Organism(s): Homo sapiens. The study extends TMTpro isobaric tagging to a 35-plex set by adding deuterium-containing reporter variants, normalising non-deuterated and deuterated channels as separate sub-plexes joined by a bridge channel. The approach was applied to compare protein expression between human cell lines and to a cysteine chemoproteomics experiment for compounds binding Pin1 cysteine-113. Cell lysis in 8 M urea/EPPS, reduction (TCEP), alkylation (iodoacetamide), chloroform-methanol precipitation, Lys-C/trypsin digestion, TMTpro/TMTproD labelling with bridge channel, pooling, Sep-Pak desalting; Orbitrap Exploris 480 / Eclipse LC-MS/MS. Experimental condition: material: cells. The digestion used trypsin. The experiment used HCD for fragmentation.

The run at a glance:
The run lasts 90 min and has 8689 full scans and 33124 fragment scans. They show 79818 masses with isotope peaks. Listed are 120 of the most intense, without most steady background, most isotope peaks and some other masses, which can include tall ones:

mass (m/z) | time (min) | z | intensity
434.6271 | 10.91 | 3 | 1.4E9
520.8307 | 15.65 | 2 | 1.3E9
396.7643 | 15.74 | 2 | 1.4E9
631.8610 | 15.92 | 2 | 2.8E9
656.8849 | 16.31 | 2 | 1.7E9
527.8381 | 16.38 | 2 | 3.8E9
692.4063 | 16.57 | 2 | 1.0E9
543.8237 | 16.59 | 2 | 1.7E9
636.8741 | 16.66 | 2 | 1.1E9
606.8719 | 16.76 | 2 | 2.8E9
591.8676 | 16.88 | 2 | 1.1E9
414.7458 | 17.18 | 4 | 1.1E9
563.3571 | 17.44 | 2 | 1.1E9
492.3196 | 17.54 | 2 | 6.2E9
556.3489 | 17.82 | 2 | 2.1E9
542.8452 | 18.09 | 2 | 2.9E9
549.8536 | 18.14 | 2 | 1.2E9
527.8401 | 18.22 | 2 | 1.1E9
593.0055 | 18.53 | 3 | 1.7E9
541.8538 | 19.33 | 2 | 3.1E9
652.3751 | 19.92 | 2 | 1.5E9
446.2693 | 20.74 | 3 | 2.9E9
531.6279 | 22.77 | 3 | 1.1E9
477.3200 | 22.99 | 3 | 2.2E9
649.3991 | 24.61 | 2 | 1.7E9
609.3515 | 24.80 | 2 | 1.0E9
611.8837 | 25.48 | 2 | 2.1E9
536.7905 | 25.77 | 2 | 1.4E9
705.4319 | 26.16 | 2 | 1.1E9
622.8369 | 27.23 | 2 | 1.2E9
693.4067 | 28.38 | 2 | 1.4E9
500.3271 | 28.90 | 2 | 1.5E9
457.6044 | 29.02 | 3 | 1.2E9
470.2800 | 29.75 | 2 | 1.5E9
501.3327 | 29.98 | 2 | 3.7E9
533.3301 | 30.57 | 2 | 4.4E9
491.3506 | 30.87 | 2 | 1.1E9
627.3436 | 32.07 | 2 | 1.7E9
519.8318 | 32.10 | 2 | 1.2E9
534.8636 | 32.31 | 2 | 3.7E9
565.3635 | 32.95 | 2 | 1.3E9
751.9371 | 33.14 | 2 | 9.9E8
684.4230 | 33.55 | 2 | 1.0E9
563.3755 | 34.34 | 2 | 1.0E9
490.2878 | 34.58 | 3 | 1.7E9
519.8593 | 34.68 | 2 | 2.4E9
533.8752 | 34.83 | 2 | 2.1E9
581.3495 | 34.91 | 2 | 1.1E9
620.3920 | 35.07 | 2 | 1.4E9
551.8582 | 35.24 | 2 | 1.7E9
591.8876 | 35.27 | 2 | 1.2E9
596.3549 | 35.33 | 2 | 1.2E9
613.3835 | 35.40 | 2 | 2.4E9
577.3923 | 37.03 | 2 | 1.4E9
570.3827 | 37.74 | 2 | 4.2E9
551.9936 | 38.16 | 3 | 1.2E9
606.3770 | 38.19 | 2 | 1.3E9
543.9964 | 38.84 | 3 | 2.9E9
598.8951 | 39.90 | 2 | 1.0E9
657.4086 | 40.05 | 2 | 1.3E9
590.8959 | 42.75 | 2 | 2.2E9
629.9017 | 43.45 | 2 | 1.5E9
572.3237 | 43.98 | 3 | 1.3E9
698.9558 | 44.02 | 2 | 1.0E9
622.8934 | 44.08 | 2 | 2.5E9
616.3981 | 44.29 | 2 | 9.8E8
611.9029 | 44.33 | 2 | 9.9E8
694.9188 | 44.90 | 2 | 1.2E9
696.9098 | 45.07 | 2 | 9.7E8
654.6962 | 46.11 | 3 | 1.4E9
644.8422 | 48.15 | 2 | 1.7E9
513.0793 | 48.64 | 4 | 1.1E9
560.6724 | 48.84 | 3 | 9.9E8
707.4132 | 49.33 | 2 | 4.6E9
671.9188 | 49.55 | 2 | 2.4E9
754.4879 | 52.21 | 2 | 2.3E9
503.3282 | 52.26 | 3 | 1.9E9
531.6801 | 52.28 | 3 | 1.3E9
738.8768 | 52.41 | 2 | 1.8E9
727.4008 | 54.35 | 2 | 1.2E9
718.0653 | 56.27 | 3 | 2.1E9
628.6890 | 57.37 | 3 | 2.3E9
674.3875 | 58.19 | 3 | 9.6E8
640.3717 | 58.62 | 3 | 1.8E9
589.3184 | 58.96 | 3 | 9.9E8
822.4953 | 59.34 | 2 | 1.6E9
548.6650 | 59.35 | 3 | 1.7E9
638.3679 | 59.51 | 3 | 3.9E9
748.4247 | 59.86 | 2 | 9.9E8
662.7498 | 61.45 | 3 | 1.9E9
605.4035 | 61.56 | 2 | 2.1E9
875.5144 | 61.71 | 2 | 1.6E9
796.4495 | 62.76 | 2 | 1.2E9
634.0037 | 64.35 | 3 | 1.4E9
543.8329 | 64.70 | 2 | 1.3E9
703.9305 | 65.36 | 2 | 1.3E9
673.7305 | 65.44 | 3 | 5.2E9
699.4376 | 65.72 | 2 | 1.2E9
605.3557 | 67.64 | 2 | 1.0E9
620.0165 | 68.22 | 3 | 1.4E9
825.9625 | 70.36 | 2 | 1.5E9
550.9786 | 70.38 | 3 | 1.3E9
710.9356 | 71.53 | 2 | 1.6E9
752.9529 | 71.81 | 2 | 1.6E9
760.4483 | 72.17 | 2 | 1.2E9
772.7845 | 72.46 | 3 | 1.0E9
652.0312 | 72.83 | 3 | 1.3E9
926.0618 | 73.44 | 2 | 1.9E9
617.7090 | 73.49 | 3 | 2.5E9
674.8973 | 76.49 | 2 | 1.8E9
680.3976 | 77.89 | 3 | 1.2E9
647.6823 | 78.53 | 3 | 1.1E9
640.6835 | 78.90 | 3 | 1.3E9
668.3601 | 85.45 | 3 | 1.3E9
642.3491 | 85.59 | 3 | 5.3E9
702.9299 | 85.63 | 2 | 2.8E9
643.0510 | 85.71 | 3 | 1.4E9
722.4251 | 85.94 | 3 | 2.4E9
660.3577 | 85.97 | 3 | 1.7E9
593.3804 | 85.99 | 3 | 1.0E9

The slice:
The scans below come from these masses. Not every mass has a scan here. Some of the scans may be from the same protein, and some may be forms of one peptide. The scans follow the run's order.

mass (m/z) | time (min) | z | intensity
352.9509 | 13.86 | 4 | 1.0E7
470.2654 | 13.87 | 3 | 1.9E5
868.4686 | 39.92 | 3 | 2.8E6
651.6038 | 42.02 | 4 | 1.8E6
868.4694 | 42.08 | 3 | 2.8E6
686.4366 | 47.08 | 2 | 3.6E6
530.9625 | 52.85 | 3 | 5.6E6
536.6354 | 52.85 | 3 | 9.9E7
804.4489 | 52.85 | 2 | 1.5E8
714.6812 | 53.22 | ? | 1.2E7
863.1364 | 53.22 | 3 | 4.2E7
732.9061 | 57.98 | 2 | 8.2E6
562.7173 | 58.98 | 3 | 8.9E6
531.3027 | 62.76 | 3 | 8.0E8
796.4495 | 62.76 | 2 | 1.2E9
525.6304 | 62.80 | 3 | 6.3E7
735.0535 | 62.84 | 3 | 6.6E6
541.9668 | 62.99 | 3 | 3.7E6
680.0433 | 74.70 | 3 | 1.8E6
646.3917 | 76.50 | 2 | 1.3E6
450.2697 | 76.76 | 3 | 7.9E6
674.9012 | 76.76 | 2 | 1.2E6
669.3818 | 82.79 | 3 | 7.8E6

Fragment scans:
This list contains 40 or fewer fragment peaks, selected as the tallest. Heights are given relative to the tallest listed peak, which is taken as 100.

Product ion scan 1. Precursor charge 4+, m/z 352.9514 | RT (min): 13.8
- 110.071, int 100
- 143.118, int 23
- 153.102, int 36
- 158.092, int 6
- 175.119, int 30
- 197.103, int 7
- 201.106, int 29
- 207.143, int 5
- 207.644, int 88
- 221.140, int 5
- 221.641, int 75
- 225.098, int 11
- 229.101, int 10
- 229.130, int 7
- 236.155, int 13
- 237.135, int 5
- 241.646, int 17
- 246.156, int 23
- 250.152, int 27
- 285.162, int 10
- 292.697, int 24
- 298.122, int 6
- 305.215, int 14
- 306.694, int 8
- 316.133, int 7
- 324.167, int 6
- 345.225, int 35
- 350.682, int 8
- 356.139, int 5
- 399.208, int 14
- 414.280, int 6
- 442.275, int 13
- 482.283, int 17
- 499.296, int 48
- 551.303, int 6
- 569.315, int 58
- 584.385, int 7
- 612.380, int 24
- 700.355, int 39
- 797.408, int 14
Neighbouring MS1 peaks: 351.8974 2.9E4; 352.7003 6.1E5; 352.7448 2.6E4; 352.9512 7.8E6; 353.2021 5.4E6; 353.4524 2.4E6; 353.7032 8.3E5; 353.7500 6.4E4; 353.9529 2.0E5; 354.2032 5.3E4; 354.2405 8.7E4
Peptide: [TMTpro]-HGIPMSHVAR (secure)
Source protein: Low molecular weight phosphotyrosine protein phosphatase (ACP1, P24666)
Labelled peaks: {"Imm-H": 110.071, "y1-NH3": 158.092, "y1": 175.119, "int. SH-CO": 197.103, "int. PM-CO": 201.106, "b1^2": 221.641, "int. SH": 225.098, "int. PM": 229.101, "y2-NH3": 229.130, "int. HV": 237.135, "y4^2": 241.646, "y2": 246.156, "b2^2": 250.152, "y5^2": 285.162, "int. PMS-H2O": 298.122, "cleaved tag": 305.215, "b3^2": 306.694, "int. PMS": 316.133, "int. SHV": 324.167, "y3": 345.225, "y6^2": 350.682, "int. MSH": 356.139, "y7^2": 399.208, "a1": 414.280, "b1": 442.275, "y4": 482.283, "b2": 499.296, "y5-H2O": 551.303, "y5": 569.315, "a3": 584.385, "b3": 612.380, "y6": 700.355, "y7": 797.408}

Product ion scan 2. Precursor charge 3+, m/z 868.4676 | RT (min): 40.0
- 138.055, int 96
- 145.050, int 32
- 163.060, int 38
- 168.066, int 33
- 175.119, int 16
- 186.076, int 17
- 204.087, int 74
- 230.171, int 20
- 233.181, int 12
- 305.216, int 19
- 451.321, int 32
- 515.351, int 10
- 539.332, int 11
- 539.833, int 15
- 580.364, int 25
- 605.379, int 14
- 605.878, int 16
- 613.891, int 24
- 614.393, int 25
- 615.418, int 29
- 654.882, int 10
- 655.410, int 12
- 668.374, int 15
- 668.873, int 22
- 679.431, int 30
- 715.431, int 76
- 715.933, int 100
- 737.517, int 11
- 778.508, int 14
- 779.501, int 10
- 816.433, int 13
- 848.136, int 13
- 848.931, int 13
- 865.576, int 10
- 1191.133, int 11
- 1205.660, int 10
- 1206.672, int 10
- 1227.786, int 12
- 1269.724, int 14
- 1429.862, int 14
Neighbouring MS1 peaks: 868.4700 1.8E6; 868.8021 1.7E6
Peptide: [TMTpro]-K[TMTpro]QPDEEPMDM[Oxidation]VVEK[TMTpro] (uncertain); else [TMTpro]-K[TMTpro]QPDEEPM[Oxidation]DMVVEK[TMTpro] (uncertain)
Source protein: Protein O-GlcNAcase (OGA, O60502)
Labelled peaks under the best match: {"cleaved tag": 305.216, "y1": 451.321, "b4^2": 539.332, "b4^2 isotope": 539.833, "y2": 580.364, "b6^2": 668.374, "b6^2 isotope": 668.873, "y3": 679.431, "b1": 737.517, "y4": 778.508, "b2": 865.576}

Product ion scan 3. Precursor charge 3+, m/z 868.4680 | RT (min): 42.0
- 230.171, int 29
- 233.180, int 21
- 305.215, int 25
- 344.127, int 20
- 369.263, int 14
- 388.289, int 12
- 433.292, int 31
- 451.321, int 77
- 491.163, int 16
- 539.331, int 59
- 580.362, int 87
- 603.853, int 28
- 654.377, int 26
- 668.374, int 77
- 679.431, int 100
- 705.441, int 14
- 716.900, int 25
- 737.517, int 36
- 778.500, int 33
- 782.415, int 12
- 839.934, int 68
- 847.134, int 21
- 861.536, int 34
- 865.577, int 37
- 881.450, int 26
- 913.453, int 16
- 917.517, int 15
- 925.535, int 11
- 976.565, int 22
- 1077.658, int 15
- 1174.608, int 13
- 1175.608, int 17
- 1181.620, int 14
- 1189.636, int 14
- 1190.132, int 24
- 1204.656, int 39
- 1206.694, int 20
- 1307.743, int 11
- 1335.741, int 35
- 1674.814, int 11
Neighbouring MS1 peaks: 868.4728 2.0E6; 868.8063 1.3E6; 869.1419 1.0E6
Peptide: [TMTpro]-K[TMTpro]QPDEEPMDM[Oxidation]VVEK[TMTpro] (secure)
Source protein: Protein O-GlcNAcase (OGA, O60502)
Labelled peaks: {"cleaved tag": 305.215, "int. PMD": 344.127, "b1^2": 369.263, "b2^2": 433.292, "y1": 451.321, "int. PMDM[Oxidation]": 491.163, "b4^2": 539.331, "y2": 580.362, "b5^2": 603.853, "b6^2": 668.374, "y3": 679.431, "b7^2": 716.900, "b1": 737.517, "y4": 778.500, "b8^2": 782.415, "b9^2": 839.934, "precursor-CH4SO^3": 847.134, "y5-CH4SO": 861.536, "b2": 865.577, "b10^2": 913.453, "y5": 925.535, "y6-CH4SO": 976.565, "b4": 1077.658, "y8-CH4SO": 1204.656, "b5": 1206.694, "a6": 1307.743, "b6": 1335.741, "y12-CH4SO": 1674.814}

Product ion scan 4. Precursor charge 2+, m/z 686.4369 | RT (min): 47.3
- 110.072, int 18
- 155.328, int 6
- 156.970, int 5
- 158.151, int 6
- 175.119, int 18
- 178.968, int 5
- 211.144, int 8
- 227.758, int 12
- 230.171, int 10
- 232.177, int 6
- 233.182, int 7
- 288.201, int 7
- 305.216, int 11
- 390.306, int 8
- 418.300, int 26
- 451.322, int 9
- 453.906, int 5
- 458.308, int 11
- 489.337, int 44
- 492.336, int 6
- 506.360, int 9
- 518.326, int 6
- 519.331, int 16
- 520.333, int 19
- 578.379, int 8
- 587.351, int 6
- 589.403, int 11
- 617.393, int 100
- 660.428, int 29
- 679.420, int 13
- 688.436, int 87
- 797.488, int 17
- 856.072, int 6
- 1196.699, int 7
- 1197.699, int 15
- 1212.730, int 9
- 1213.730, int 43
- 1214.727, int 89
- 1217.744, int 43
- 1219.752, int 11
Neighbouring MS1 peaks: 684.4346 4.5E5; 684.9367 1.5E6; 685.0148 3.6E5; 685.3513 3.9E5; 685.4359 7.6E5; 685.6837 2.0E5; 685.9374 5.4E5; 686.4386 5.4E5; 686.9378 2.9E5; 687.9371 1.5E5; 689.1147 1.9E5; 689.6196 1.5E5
Peptide: unknown

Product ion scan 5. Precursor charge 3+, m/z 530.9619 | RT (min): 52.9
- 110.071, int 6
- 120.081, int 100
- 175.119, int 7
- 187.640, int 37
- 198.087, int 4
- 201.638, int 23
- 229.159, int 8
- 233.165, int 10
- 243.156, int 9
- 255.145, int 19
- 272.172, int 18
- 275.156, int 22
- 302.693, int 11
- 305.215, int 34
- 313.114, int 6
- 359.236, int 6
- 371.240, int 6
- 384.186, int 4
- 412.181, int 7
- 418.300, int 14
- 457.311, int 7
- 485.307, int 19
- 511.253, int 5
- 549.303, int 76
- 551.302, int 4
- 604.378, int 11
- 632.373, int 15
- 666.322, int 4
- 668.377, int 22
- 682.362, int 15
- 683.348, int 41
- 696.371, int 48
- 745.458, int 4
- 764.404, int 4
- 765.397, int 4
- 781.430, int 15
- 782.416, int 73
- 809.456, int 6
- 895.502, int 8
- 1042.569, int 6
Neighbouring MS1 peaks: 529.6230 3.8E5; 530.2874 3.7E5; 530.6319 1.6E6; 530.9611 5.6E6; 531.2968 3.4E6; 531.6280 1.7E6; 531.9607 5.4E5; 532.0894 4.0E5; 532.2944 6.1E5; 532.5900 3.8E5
Peptide: [TMTpro]-PM[Oxidation]FIVNTN[Ammonia-loss]VPR (uncertain); else [TMTpro]-PM[Oxidation]FIVN[Ammonia-loss]TNVPR (outside chance)
Source protein: Macrophage migration inhibitory factor (MIF, P14174), if the peptide is right
Labelled peaks under the best match: {"Imm-F": 120.081, "y1": 175.119, "y2-NH3": 255.145, "y2": 272.172, "cleaved tag": 305.215, "int. NTN[Ammonia-loss]": 313.114, "y3": 371.240, "int. VNTN[Ammonia-loss]": 412.181, "b2-CH4SO": 485.307, "b2": 549.303, "b3-CH4SO": 632.373, "y6-NH3": 666.322, "a3": 668.377, "y6": 683.348, "b3": 696.371, "b4-CH4SO": 745.458, "y7-H2O": 764.404, "y7-NH3": 765.397, "y7": 782.416, "b4": 809.456, "y8": 895.502, "y9": 1042.569}

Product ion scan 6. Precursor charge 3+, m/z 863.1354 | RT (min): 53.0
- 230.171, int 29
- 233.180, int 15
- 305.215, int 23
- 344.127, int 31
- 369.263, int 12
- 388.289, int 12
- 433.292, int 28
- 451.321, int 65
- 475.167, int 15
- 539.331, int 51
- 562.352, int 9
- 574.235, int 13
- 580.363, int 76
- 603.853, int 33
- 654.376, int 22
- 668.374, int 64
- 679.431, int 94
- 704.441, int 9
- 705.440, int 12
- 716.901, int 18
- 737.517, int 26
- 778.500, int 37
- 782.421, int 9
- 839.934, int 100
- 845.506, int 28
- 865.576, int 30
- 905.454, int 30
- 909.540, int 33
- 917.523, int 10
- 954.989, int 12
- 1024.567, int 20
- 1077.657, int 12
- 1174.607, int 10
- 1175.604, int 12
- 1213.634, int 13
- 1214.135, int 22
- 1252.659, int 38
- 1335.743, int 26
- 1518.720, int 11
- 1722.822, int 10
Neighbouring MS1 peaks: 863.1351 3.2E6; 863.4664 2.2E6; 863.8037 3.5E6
Against scan 3, the neutral mass is about 16.00 Da lighter. Recurring here: scan 3's b6^2, b7^2, b8^2, b9^2, y1, y2, y3 and y4. Shifted by that mass, divided by the ion's charge: that scan's b10^2 to 905.454, y5 to 909.540.
Peptide: [TMTpro]-K[TMTpro]QPDEEPMDMVVEK[TMTpro] (secure)
Source protein: Protein O-GlcNAcase (OGA, O60502)
Labelled peaks: {"cleaved tag": 305.215, "int. PMD": 344.127, "b1^2": 369.263, "b2^2": 433.292, "y1": 451.321, "int. PMDM": 475.167, "b4^2": 539.331, "y2-H2O": 562.352, "int. PMDMV": 574.235, "y2": 580.363, "b5^2": 603.853, "b6^2": 668.374, "y3": 679.431, "b7^2": 716.901, "b1": 737.517, "y4": 778.500, "b8^2": 782.421, "b9^2": 839.934, "b2": 865.576, "b10^2": 905.454, "y5": 909.540, "b11^2": 954.989, "y6": 1024.567, "b4": 1077.657, "y8": 1252.659, "b6": 1335.743, "y12": 1722.822}

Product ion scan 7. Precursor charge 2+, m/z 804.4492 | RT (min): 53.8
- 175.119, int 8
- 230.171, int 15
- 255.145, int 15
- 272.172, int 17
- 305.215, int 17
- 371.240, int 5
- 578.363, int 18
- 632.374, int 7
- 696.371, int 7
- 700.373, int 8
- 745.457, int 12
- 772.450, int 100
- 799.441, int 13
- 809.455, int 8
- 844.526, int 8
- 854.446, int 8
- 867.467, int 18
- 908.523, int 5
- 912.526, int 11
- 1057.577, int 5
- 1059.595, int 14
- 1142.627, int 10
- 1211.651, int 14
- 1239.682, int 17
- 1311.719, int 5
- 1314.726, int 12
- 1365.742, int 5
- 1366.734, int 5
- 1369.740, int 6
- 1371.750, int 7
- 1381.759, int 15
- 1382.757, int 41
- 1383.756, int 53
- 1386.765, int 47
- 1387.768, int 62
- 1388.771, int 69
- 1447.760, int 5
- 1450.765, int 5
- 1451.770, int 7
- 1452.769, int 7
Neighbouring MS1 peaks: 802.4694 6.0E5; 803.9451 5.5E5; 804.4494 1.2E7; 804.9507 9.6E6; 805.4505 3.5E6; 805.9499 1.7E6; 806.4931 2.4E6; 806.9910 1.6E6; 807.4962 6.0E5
Peptide: [TMTpro]-PM[Oxidation]FIVNTNVPR (secure)
Source protein: Macrophage migration inhibitory factor (MIF, P14174)
Labelled peaks: {"y1": 175.119, "y2-NH3": 255.145, "y2": 272.172, "cleaved tag": 305.215, "y3": 371.240, "b3-CH4SO": 632.374, "b3": 696.371, "y6": 700.373, "b4-CH4SO": 745.457, "precursor-CH4SO^2": 772.450, "y7": 799.441, "b4": 809.455, "b5-CH4SO": 844.526, "b5": 908.523, "y8": 912.526, "y9": 1059.595, "y10-CH4SO": 1142.627}

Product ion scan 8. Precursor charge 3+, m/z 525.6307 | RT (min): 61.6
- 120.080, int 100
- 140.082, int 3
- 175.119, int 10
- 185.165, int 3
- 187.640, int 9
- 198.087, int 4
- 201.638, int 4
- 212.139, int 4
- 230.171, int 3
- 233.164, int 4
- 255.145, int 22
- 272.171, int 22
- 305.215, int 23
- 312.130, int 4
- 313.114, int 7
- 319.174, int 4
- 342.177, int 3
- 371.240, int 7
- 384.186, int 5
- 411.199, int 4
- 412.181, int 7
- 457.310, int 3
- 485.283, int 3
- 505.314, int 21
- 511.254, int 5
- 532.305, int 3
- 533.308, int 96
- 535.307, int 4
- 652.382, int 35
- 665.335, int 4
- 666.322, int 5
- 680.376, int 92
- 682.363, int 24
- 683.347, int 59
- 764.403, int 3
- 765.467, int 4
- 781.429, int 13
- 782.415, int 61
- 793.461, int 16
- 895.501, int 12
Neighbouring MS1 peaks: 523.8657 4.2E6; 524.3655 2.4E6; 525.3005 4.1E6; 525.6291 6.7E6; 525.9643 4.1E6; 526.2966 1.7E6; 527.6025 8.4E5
Against scan 7, this peptide measures about 33.01 Da lighter. Recurring here: scan 7's y1, y2 and y3.
Peptide: [TMTpro]-PMFIVN[Ammonia-loss]TNVPR (favoured)
Source protein: Macrophage migration inhibitory factor (MIF, P14174), if the peptide is right
Labelled peaks: {"Imm-F": 120.080, "y1": 175.119, "y2-NH3": 255.145, "y2": 272.171, "cleaved tag": 305.215, "int. N[Ammonia-loss]TN": 313.114, "y6^2": 342.177, "y3": 371.240, "int. VN[Ammonia-loss]TN": 412.181, "y4": 485.283, "a2": 505.314, "b2": 533.308, "a3": 652.382, "y6-H2O": 665.335, "y6-NH3": 666.322, "b3": 680.376, "y6": 683.347, "y7-H2O": 764.403, "a4": 765.467, "y7": 782.415, "b4": 793.461, "y8": 895.501}

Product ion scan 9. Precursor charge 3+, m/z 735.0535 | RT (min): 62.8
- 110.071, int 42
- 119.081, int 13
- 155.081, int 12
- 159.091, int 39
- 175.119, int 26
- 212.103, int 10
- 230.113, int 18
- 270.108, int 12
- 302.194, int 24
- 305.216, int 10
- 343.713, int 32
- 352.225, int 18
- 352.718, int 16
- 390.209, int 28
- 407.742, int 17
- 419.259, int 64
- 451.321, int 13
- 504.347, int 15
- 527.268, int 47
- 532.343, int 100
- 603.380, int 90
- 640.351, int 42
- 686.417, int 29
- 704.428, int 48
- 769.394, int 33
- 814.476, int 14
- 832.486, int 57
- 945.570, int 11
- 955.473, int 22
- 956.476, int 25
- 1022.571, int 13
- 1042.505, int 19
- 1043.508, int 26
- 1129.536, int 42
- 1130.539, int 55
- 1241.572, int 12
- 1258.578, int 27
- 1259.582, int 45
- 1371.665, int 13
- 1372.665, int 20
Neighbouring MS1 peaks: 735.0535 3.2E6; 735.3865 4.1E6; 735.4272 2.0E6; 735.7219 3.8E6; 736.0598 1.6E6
Peptide: [TMTpro]-NIATQLESSWELHTNR (secure)
Source protein: E3 ubiquitin-protein ligase HECTD1 (HECTD1, Q9ULT8)
Labelled peaks: {"Imm-H": 110.071, "Imm-W": 159.091, "y1": 175.119, "int. TQ-H2O": 212.103, "int. TQ": 230.113, "cleaved tag": 305.216, "y3": 390.209, "b1": 419.259, "a2": 504.347, "y4": 527.268, "b2": 532.343, "b3": 603.380, "y5": 640.351, "b4-H2O": 686.417, "b4": 704.428, "y6": 769.394, "b5-H2O": 814.476, "b5": 832.486, "b6": 945.570, "y7": 955.473, "y7 isotope": 956.476, "y8": 1042.505, "y9": 1129.536, "y9 isotope": 1130.539, "y10": 1258.578, "y11": 1371.665, "y11 isotope": 1372.665}

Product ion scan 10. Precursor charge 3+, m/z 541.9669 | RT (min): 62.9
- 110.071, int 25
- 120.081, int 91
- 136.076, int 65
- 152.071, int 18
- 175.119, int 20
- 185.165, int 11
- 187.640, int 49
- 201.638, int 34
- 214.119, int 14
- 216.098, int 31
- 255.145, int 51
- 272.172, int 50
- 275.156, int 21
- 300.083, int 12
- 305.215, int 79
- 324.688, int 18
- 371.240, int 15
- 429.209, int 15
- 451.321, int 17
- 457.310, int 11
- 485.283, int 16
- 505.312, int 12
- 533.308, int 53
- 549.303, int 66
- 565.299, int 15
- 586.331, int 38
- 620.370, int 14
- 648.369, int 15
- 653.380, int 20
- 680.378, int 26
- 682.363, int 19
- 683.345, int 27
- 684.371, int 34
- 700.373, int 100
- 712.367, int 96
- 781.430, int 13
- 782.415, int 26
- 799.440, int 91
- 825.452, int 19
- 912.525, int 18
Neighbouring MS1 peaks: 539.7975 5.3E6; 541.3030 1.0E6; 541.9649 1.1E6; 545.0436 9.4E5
Against scan 7, the neutral mass is about 16.00 Da heavier. The peaks in common include that scan's y1, y2, y3, y6, y7 and y8. Shifted by that mass: scan 7's b3 to 712.367, b4 to 825.452.
Peptide: [TMTpro]-PM[Dioxidation]FIVNTNVPR (probable)
Source protein: Macrophage migration inhibitory factor (MIF, P14174)
Labelled peaks: {"Imm-F": 120.081, "y1": 175.119, "int. VN": 214.119, "int. NT": 216.098, "y2-NH3": 255.145, "y2": 272.172, "cleaved tag": 305.215, "y3": 371.240, "int. VNTN": 429.209, "y4": 485.283, "b2": 565.299, "y5": 586.331, "y6-H2O": 682.363, "y6-NH3": 683.345, "a3": 684.371, "y6": 700.373, "b3": 712.367, "y7-H2O": 781.430, "y7-NH3": 782.415, "y7": 799.440, "b4": 825.452, "y8": 912.525}

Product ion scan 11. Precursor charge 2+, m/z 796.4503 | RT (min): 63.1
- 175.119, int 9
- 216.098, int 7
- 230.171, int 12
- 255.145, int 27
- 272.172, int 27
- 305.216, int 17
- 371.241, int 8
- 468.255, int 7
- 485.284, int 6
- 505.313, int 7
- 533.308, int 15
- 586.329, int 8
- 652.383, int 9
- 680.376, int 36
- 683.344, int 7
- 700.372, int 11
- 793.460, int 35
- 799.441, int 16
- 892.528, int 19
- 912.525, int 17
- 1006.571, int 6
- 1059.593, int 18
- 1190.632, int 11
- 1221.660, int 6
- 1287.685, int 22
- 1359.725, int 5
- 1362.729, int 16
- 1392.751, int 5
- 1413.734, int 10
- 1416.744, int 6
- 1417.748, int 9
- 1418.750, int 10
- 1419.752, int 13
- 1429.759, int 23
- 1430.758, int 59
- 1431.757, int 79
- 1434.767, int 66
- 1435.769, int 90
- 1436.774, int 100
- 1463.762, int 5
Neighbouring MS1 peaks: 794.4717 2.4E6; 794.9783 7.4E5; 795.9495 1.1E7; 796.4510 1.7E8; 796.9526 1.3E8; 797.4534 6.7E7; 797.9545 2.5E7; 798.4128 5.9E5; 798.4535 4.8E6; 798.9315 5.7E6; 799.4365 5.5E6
Against scan 7, the neutral mass is about 16.00 Da lighter. Shared peaks include that scan's y1, y2, y3, y6, y7, y8 and y9. Shifted by that mass: that scan's b3 to 680.376, b4 to 793.460, b5 to 892.528.
Peptide: [TMTpro]-PMFIVNTNVPR (secure)
Source protein: Macrophage migration inhibitory factor (MIF, P14174)
Labelled peaks: {"y1": 175.119, "y2-NH3": 255.145, "y2": 272.172, "cleaved tag": 305.216, "y3": 371.241, "y4-NH3": 468.255, "y4": 485.284, "a2": 505.313, "b2": 533.308, "y5": 586.329, "a3": 652.383, "b3": 680.376, "y6-NH3": 683.344, "y6": 700.372, "b4": 793.460, "y7": 799.441, "b5": 892.528, "y8": 912.525, "b6": 1006.571, "y9": 1059.593, "y10": 1190.632, "b8": 1221.660}

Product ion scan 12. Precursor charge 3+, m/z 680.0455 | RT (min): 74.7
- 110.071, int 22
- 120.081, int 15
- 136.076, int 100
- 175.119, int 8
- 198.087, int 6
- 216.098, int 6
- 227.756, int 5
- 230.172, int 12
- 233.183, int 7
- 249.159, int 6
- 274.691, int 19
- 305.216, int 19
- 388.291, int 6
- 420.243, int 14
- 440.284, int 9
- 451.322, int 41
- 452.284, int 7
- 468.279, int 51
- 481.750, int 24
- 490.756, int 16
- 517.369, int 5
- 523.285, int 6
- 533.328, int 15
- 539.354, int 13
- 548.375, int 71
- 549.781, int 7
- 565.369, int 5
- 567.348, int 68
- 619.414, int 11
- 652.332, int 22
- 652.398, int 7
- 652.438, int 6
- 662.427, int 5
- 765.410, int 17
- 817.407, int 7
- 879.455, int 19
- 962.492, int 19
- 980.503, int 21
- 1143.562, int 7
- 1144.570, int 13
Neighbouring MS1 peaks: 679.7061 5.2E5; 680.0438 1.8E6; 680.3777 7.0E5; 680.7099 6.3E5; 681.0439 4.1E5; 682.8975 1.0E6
Peptide: [TMTpro]-W[Dioxidation]ELNTYLYAPK[TMTpro] (probable)
Source protein: Protein O-GlcNAcase (OGA, O60502)
Labelled peaks: {"Imm-Y": 136.076, "int. NT-H2O": 198.087, "int. NT": 216.098, "y2^2": 274.691, "cleaved tag": 305.216, "y1": 451.322, "b1": 523.285, "y2": 548.375, "y3": 619.414, "b2": 652.332, "b3": 765.410, "b4": 879.455, "b5-H2O": 962.492, "b5": 980.503, "b6": 1143.562}

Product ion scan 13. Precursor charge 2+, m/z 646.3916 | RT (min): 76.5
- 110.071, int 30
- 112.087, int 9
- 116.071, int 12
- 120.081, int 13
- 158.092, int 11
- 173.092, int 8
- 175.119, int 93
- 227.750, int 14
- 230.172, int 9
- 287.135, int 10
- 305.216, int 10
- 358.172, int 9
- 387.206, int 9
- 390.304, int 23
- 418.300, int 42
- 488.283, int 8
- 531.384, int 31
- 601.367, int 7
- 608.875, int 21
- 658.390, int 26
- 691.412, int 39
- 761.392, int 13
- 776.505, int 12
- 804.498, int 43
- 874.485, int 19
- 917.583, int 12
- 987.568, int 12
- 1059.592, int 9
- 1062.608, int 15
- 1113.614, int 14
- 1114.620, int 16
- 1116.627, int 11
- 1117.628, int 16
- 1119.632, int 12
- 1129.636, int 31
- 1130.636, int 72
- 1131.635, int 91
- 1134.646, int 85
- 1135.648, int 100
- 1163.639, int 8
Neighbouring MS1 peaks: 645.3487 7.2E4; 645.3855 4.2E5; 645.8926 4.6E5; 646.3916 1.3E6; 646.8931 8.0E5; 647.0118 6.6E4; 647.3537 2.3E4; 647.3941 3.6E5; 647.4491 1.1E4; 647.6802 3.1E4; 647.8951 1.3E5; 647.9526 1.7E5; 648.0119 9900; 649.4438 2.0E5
Peptide: [TMTpro]-LLCGLLAER (secure)
Source protein: Macrophage migration inhibitory factor (MIF, P14174)
Labelled peaks: {"Imm-R-NH3": 112.087, "y1-NH3": 158.092, "y1": 175.119, "y2-NH3": 287.135, "cleaved tag": 305.216, "y3-NH3": 358.172, "int. LCGL": 387.206, "a1": 390.304, "b1": 418.300, "y4": 488.283, "b2": 531.384, "y5": 601.367, "y6": 658.390, "b4": 691.412, "y7": 761.392, "a5": 776.505, "b5": 804.498, "y8": 874.485, "b6": 917.583}

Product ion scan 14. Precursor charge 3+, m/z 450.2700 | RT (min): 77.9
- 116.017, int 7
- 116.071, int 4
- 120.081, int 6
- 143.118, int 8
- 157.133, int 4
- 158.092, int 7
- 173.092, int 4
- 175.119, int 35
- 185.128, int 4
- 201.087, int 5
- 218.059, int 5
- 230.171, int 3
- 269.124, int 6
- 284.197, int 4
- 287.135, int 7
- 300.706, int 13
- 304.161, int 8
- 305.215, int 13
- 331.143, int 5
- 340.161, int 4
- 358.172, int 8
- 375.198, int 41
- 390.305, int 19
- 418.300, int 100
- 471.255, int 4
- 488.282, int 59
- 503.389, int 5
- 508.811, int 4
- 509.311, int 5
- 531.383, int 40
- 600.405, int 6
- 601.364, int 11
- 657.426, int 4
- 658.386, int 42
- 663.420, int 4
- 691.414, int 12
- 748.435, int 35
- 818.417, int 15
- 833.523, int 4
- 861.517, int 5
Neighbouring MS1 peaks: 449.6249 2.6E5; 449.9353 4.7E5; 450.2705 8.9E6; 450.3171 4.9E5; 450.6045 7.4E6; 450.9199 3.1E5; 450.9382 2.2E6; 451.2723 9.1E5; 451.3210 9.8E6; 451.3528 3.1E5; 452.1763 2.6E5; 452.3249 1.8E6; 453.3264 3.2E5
Compared with scan 13, the neutral mass is about 57.02 Da heavier. Shared peaks include scan 13's b1, b2, y1, y4, y5 and y6. Moved by the same mass: that scan's b4 to 748.435, b5 to 861.517, y7 to 818.417.
Peptide: [TMTpro]-LLC[Carbamidomethyl]GLLAER (secure)
Source protein: Macrophage migration inhibitory factor (MIF, P14174)
Labelled peaks: {"int. LA-CO": 157.133, "y1-NH3": 158.092, "int. AE-CO": 173.092, "y1": 175.119, "int. LA": 185.128, "int. AE": 201.087, "int. C[Carbamidomethyl]G": 218.059, "int. GLL": 284.197, "y2-NH3": 287.135, "y2": 304.161, "cleaved tag": 305.215, "int. LC[Carbamidomethyl]G": 331.143, "y3-NH3": 358.172, "y3": 375.198, "a1": 390.305, "b1": 418.300, "y4-NH3": 471.255, "y4": 488.282, "a2": 503.389, "b2": 531.383, "y5": 601.364, "y6": 658.386, "a3": 663.420, "b3": 691.414, "b4": 748.435, "y7": 818.417, "a5": 833.523, "b5": 861.517}

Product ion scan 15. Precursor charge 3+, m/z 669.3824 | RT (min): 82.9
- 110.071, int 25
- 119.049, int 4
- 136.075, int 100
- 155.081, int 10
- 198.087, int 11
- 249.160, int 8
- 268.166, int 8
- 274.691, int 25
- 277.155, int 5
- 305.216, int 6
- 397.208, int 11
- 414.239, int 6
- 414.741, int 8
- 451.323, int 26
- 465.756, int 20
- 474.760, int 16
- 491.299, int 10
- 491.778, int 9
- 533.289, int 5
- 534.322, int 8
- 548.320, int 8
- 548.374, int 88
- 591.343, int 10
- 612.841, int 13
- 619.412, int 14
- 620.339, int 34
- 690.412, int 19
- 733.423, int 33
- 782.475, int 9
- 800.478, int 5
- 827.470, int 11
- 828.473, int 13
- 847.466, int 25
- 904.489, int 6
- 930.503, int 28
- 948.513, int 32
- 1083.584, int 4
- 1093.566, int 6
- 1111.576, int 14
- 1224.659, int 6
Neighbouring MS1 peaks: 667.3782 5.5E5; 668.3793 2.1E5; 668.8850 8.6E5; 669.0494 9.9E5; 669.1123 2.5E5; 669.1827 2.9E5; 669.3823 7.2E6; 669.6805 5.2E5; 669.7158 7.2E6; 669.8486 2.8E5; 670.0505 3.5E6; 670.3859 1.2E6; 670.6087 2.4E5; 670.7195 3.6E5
Compared with scan 12, the neutral mass is about 31.99 Da lighter. The peaks in common include scan 12's y1, y2, y2^2 and y3. Shifted by that mass: that scan's b1 to 491.299, b2 to 620.339, b3 to 733.423, b4 to 847.466, b5 to 948.513.
Peptide: [TMTpro]-WELNTYLYAPK[TMTpro] (secure)
Source protein: Protein O-GlcNAcase (OGA, O60502)
Labelled peaks: {"Imm-Y": 136.075, "int. YL-CO": 249.160, "y2^2": 274.691, "int. YL": 277.155, "cleaved tag": 305.216, "y1": 451.323, "b1": 491.299, "y2": 548.374, "y3": 619.412, "b2": 620.339, "b3": 733.423, "y4": 782.475, "b4": 847.466, "b5-H2O": 930.503, "b5": 948.513, "a6": 1083.584, "b6-H2O": 1093.566, "b6": 1111.576, "b7": 1224.659}

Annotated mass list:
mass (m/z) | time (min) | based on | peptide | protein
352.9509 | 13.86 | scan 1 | [TMTpro]-HGIPMSHVAR | ACP1
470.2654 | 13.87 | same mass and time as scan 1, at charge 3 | [TMTpro]-HGIPMSHVAR | ACP1
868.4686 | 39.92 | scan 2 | [TMTpro]-K[TMTpro]QPDEEPMDM[Oxidation]VVEK[TMTpro] (site uncertain) | OGA
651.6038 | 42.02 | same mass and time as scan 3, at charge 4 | [TMTpro]-K[TMTpro]QPDEEPMDM[Oxidation]VVEK[TMTpro] | OGA
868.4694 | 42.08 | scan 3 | [TMTpro]-K[TMTpro]QPDEEPMDM[Oxidation]VVEK[TMTpro] | OGA
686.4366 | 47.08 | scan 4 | unknown | -
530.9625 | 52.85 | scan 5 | [TMTpro]-PM[Oxidation]FIVNTN[Ammonia-loss]VPR (only a guess) | MIF, if the peptide is right
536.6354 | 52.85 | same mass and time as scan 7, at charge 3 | [TMTpro]-PM[Oxidation]FIVNTNVPR | MIF
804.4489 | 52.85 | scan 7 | [TMTpro]-PM[Oxidation]FIVNTNVPR | MIF
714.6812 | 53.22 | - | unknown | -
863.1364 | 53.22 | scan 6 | [TMTpro]-K[TMTpro]QPDEEPMDMVVEK[TMTpro] | OGA
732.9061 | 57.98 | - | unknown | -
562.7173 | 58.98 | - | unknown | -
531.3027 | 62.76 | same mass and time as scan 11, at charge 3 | [TMTpro]-PMFIVNTNVPR | MIF
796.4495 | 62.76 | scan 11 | [TMTpro]-PMFIVNTNVPR | MIF
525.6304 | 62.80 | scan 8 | [TMTpro]-PMFIVN[Ammonia-loss]TNVPR (uncertain) | MIF, if the peptide is right
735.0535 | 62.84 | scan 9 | [TMTpro]-NIATQLESSWELHTNR | HECTD1
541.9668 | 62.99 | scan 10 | [TMTpro]-PM[Dioxidation]FIVNTNVPR | MIF
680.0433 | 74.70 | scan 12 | [TMTpro]-W[Dioxidation]ELNTYLYAPK[TMTpro] | OGA
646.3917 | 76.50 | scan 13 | [TMTpro]-LLCGLLAER | MIF
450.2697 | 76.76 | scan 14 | [TMTpro]-LLC[Carbamidomethyl]GLLAER | MIF
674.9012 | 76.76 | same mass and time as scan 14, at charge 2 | [TMTpro]-LLC[Carbamidomethyl]GLLAER | MIF
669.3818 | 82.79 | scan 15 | [TMTpro]-WELNTYLYAPK[TMTpro] | OGA

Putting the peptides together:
- Scans 2, 3, 6, 12 and 15: 2 peptides of Protein O-GlcNAcase (OGA, O60502). These scans cover residues 88-98 and 458-471 of its 916 residues.
- Scans 7, 10, 11, 13 and 14: 2 peptides of Macrophage migration inhibitory factor (MIF, P14174). These scans cover residues 2-12 and 79-87 of its 115 residues. Scans 5 and 8 may belong here too.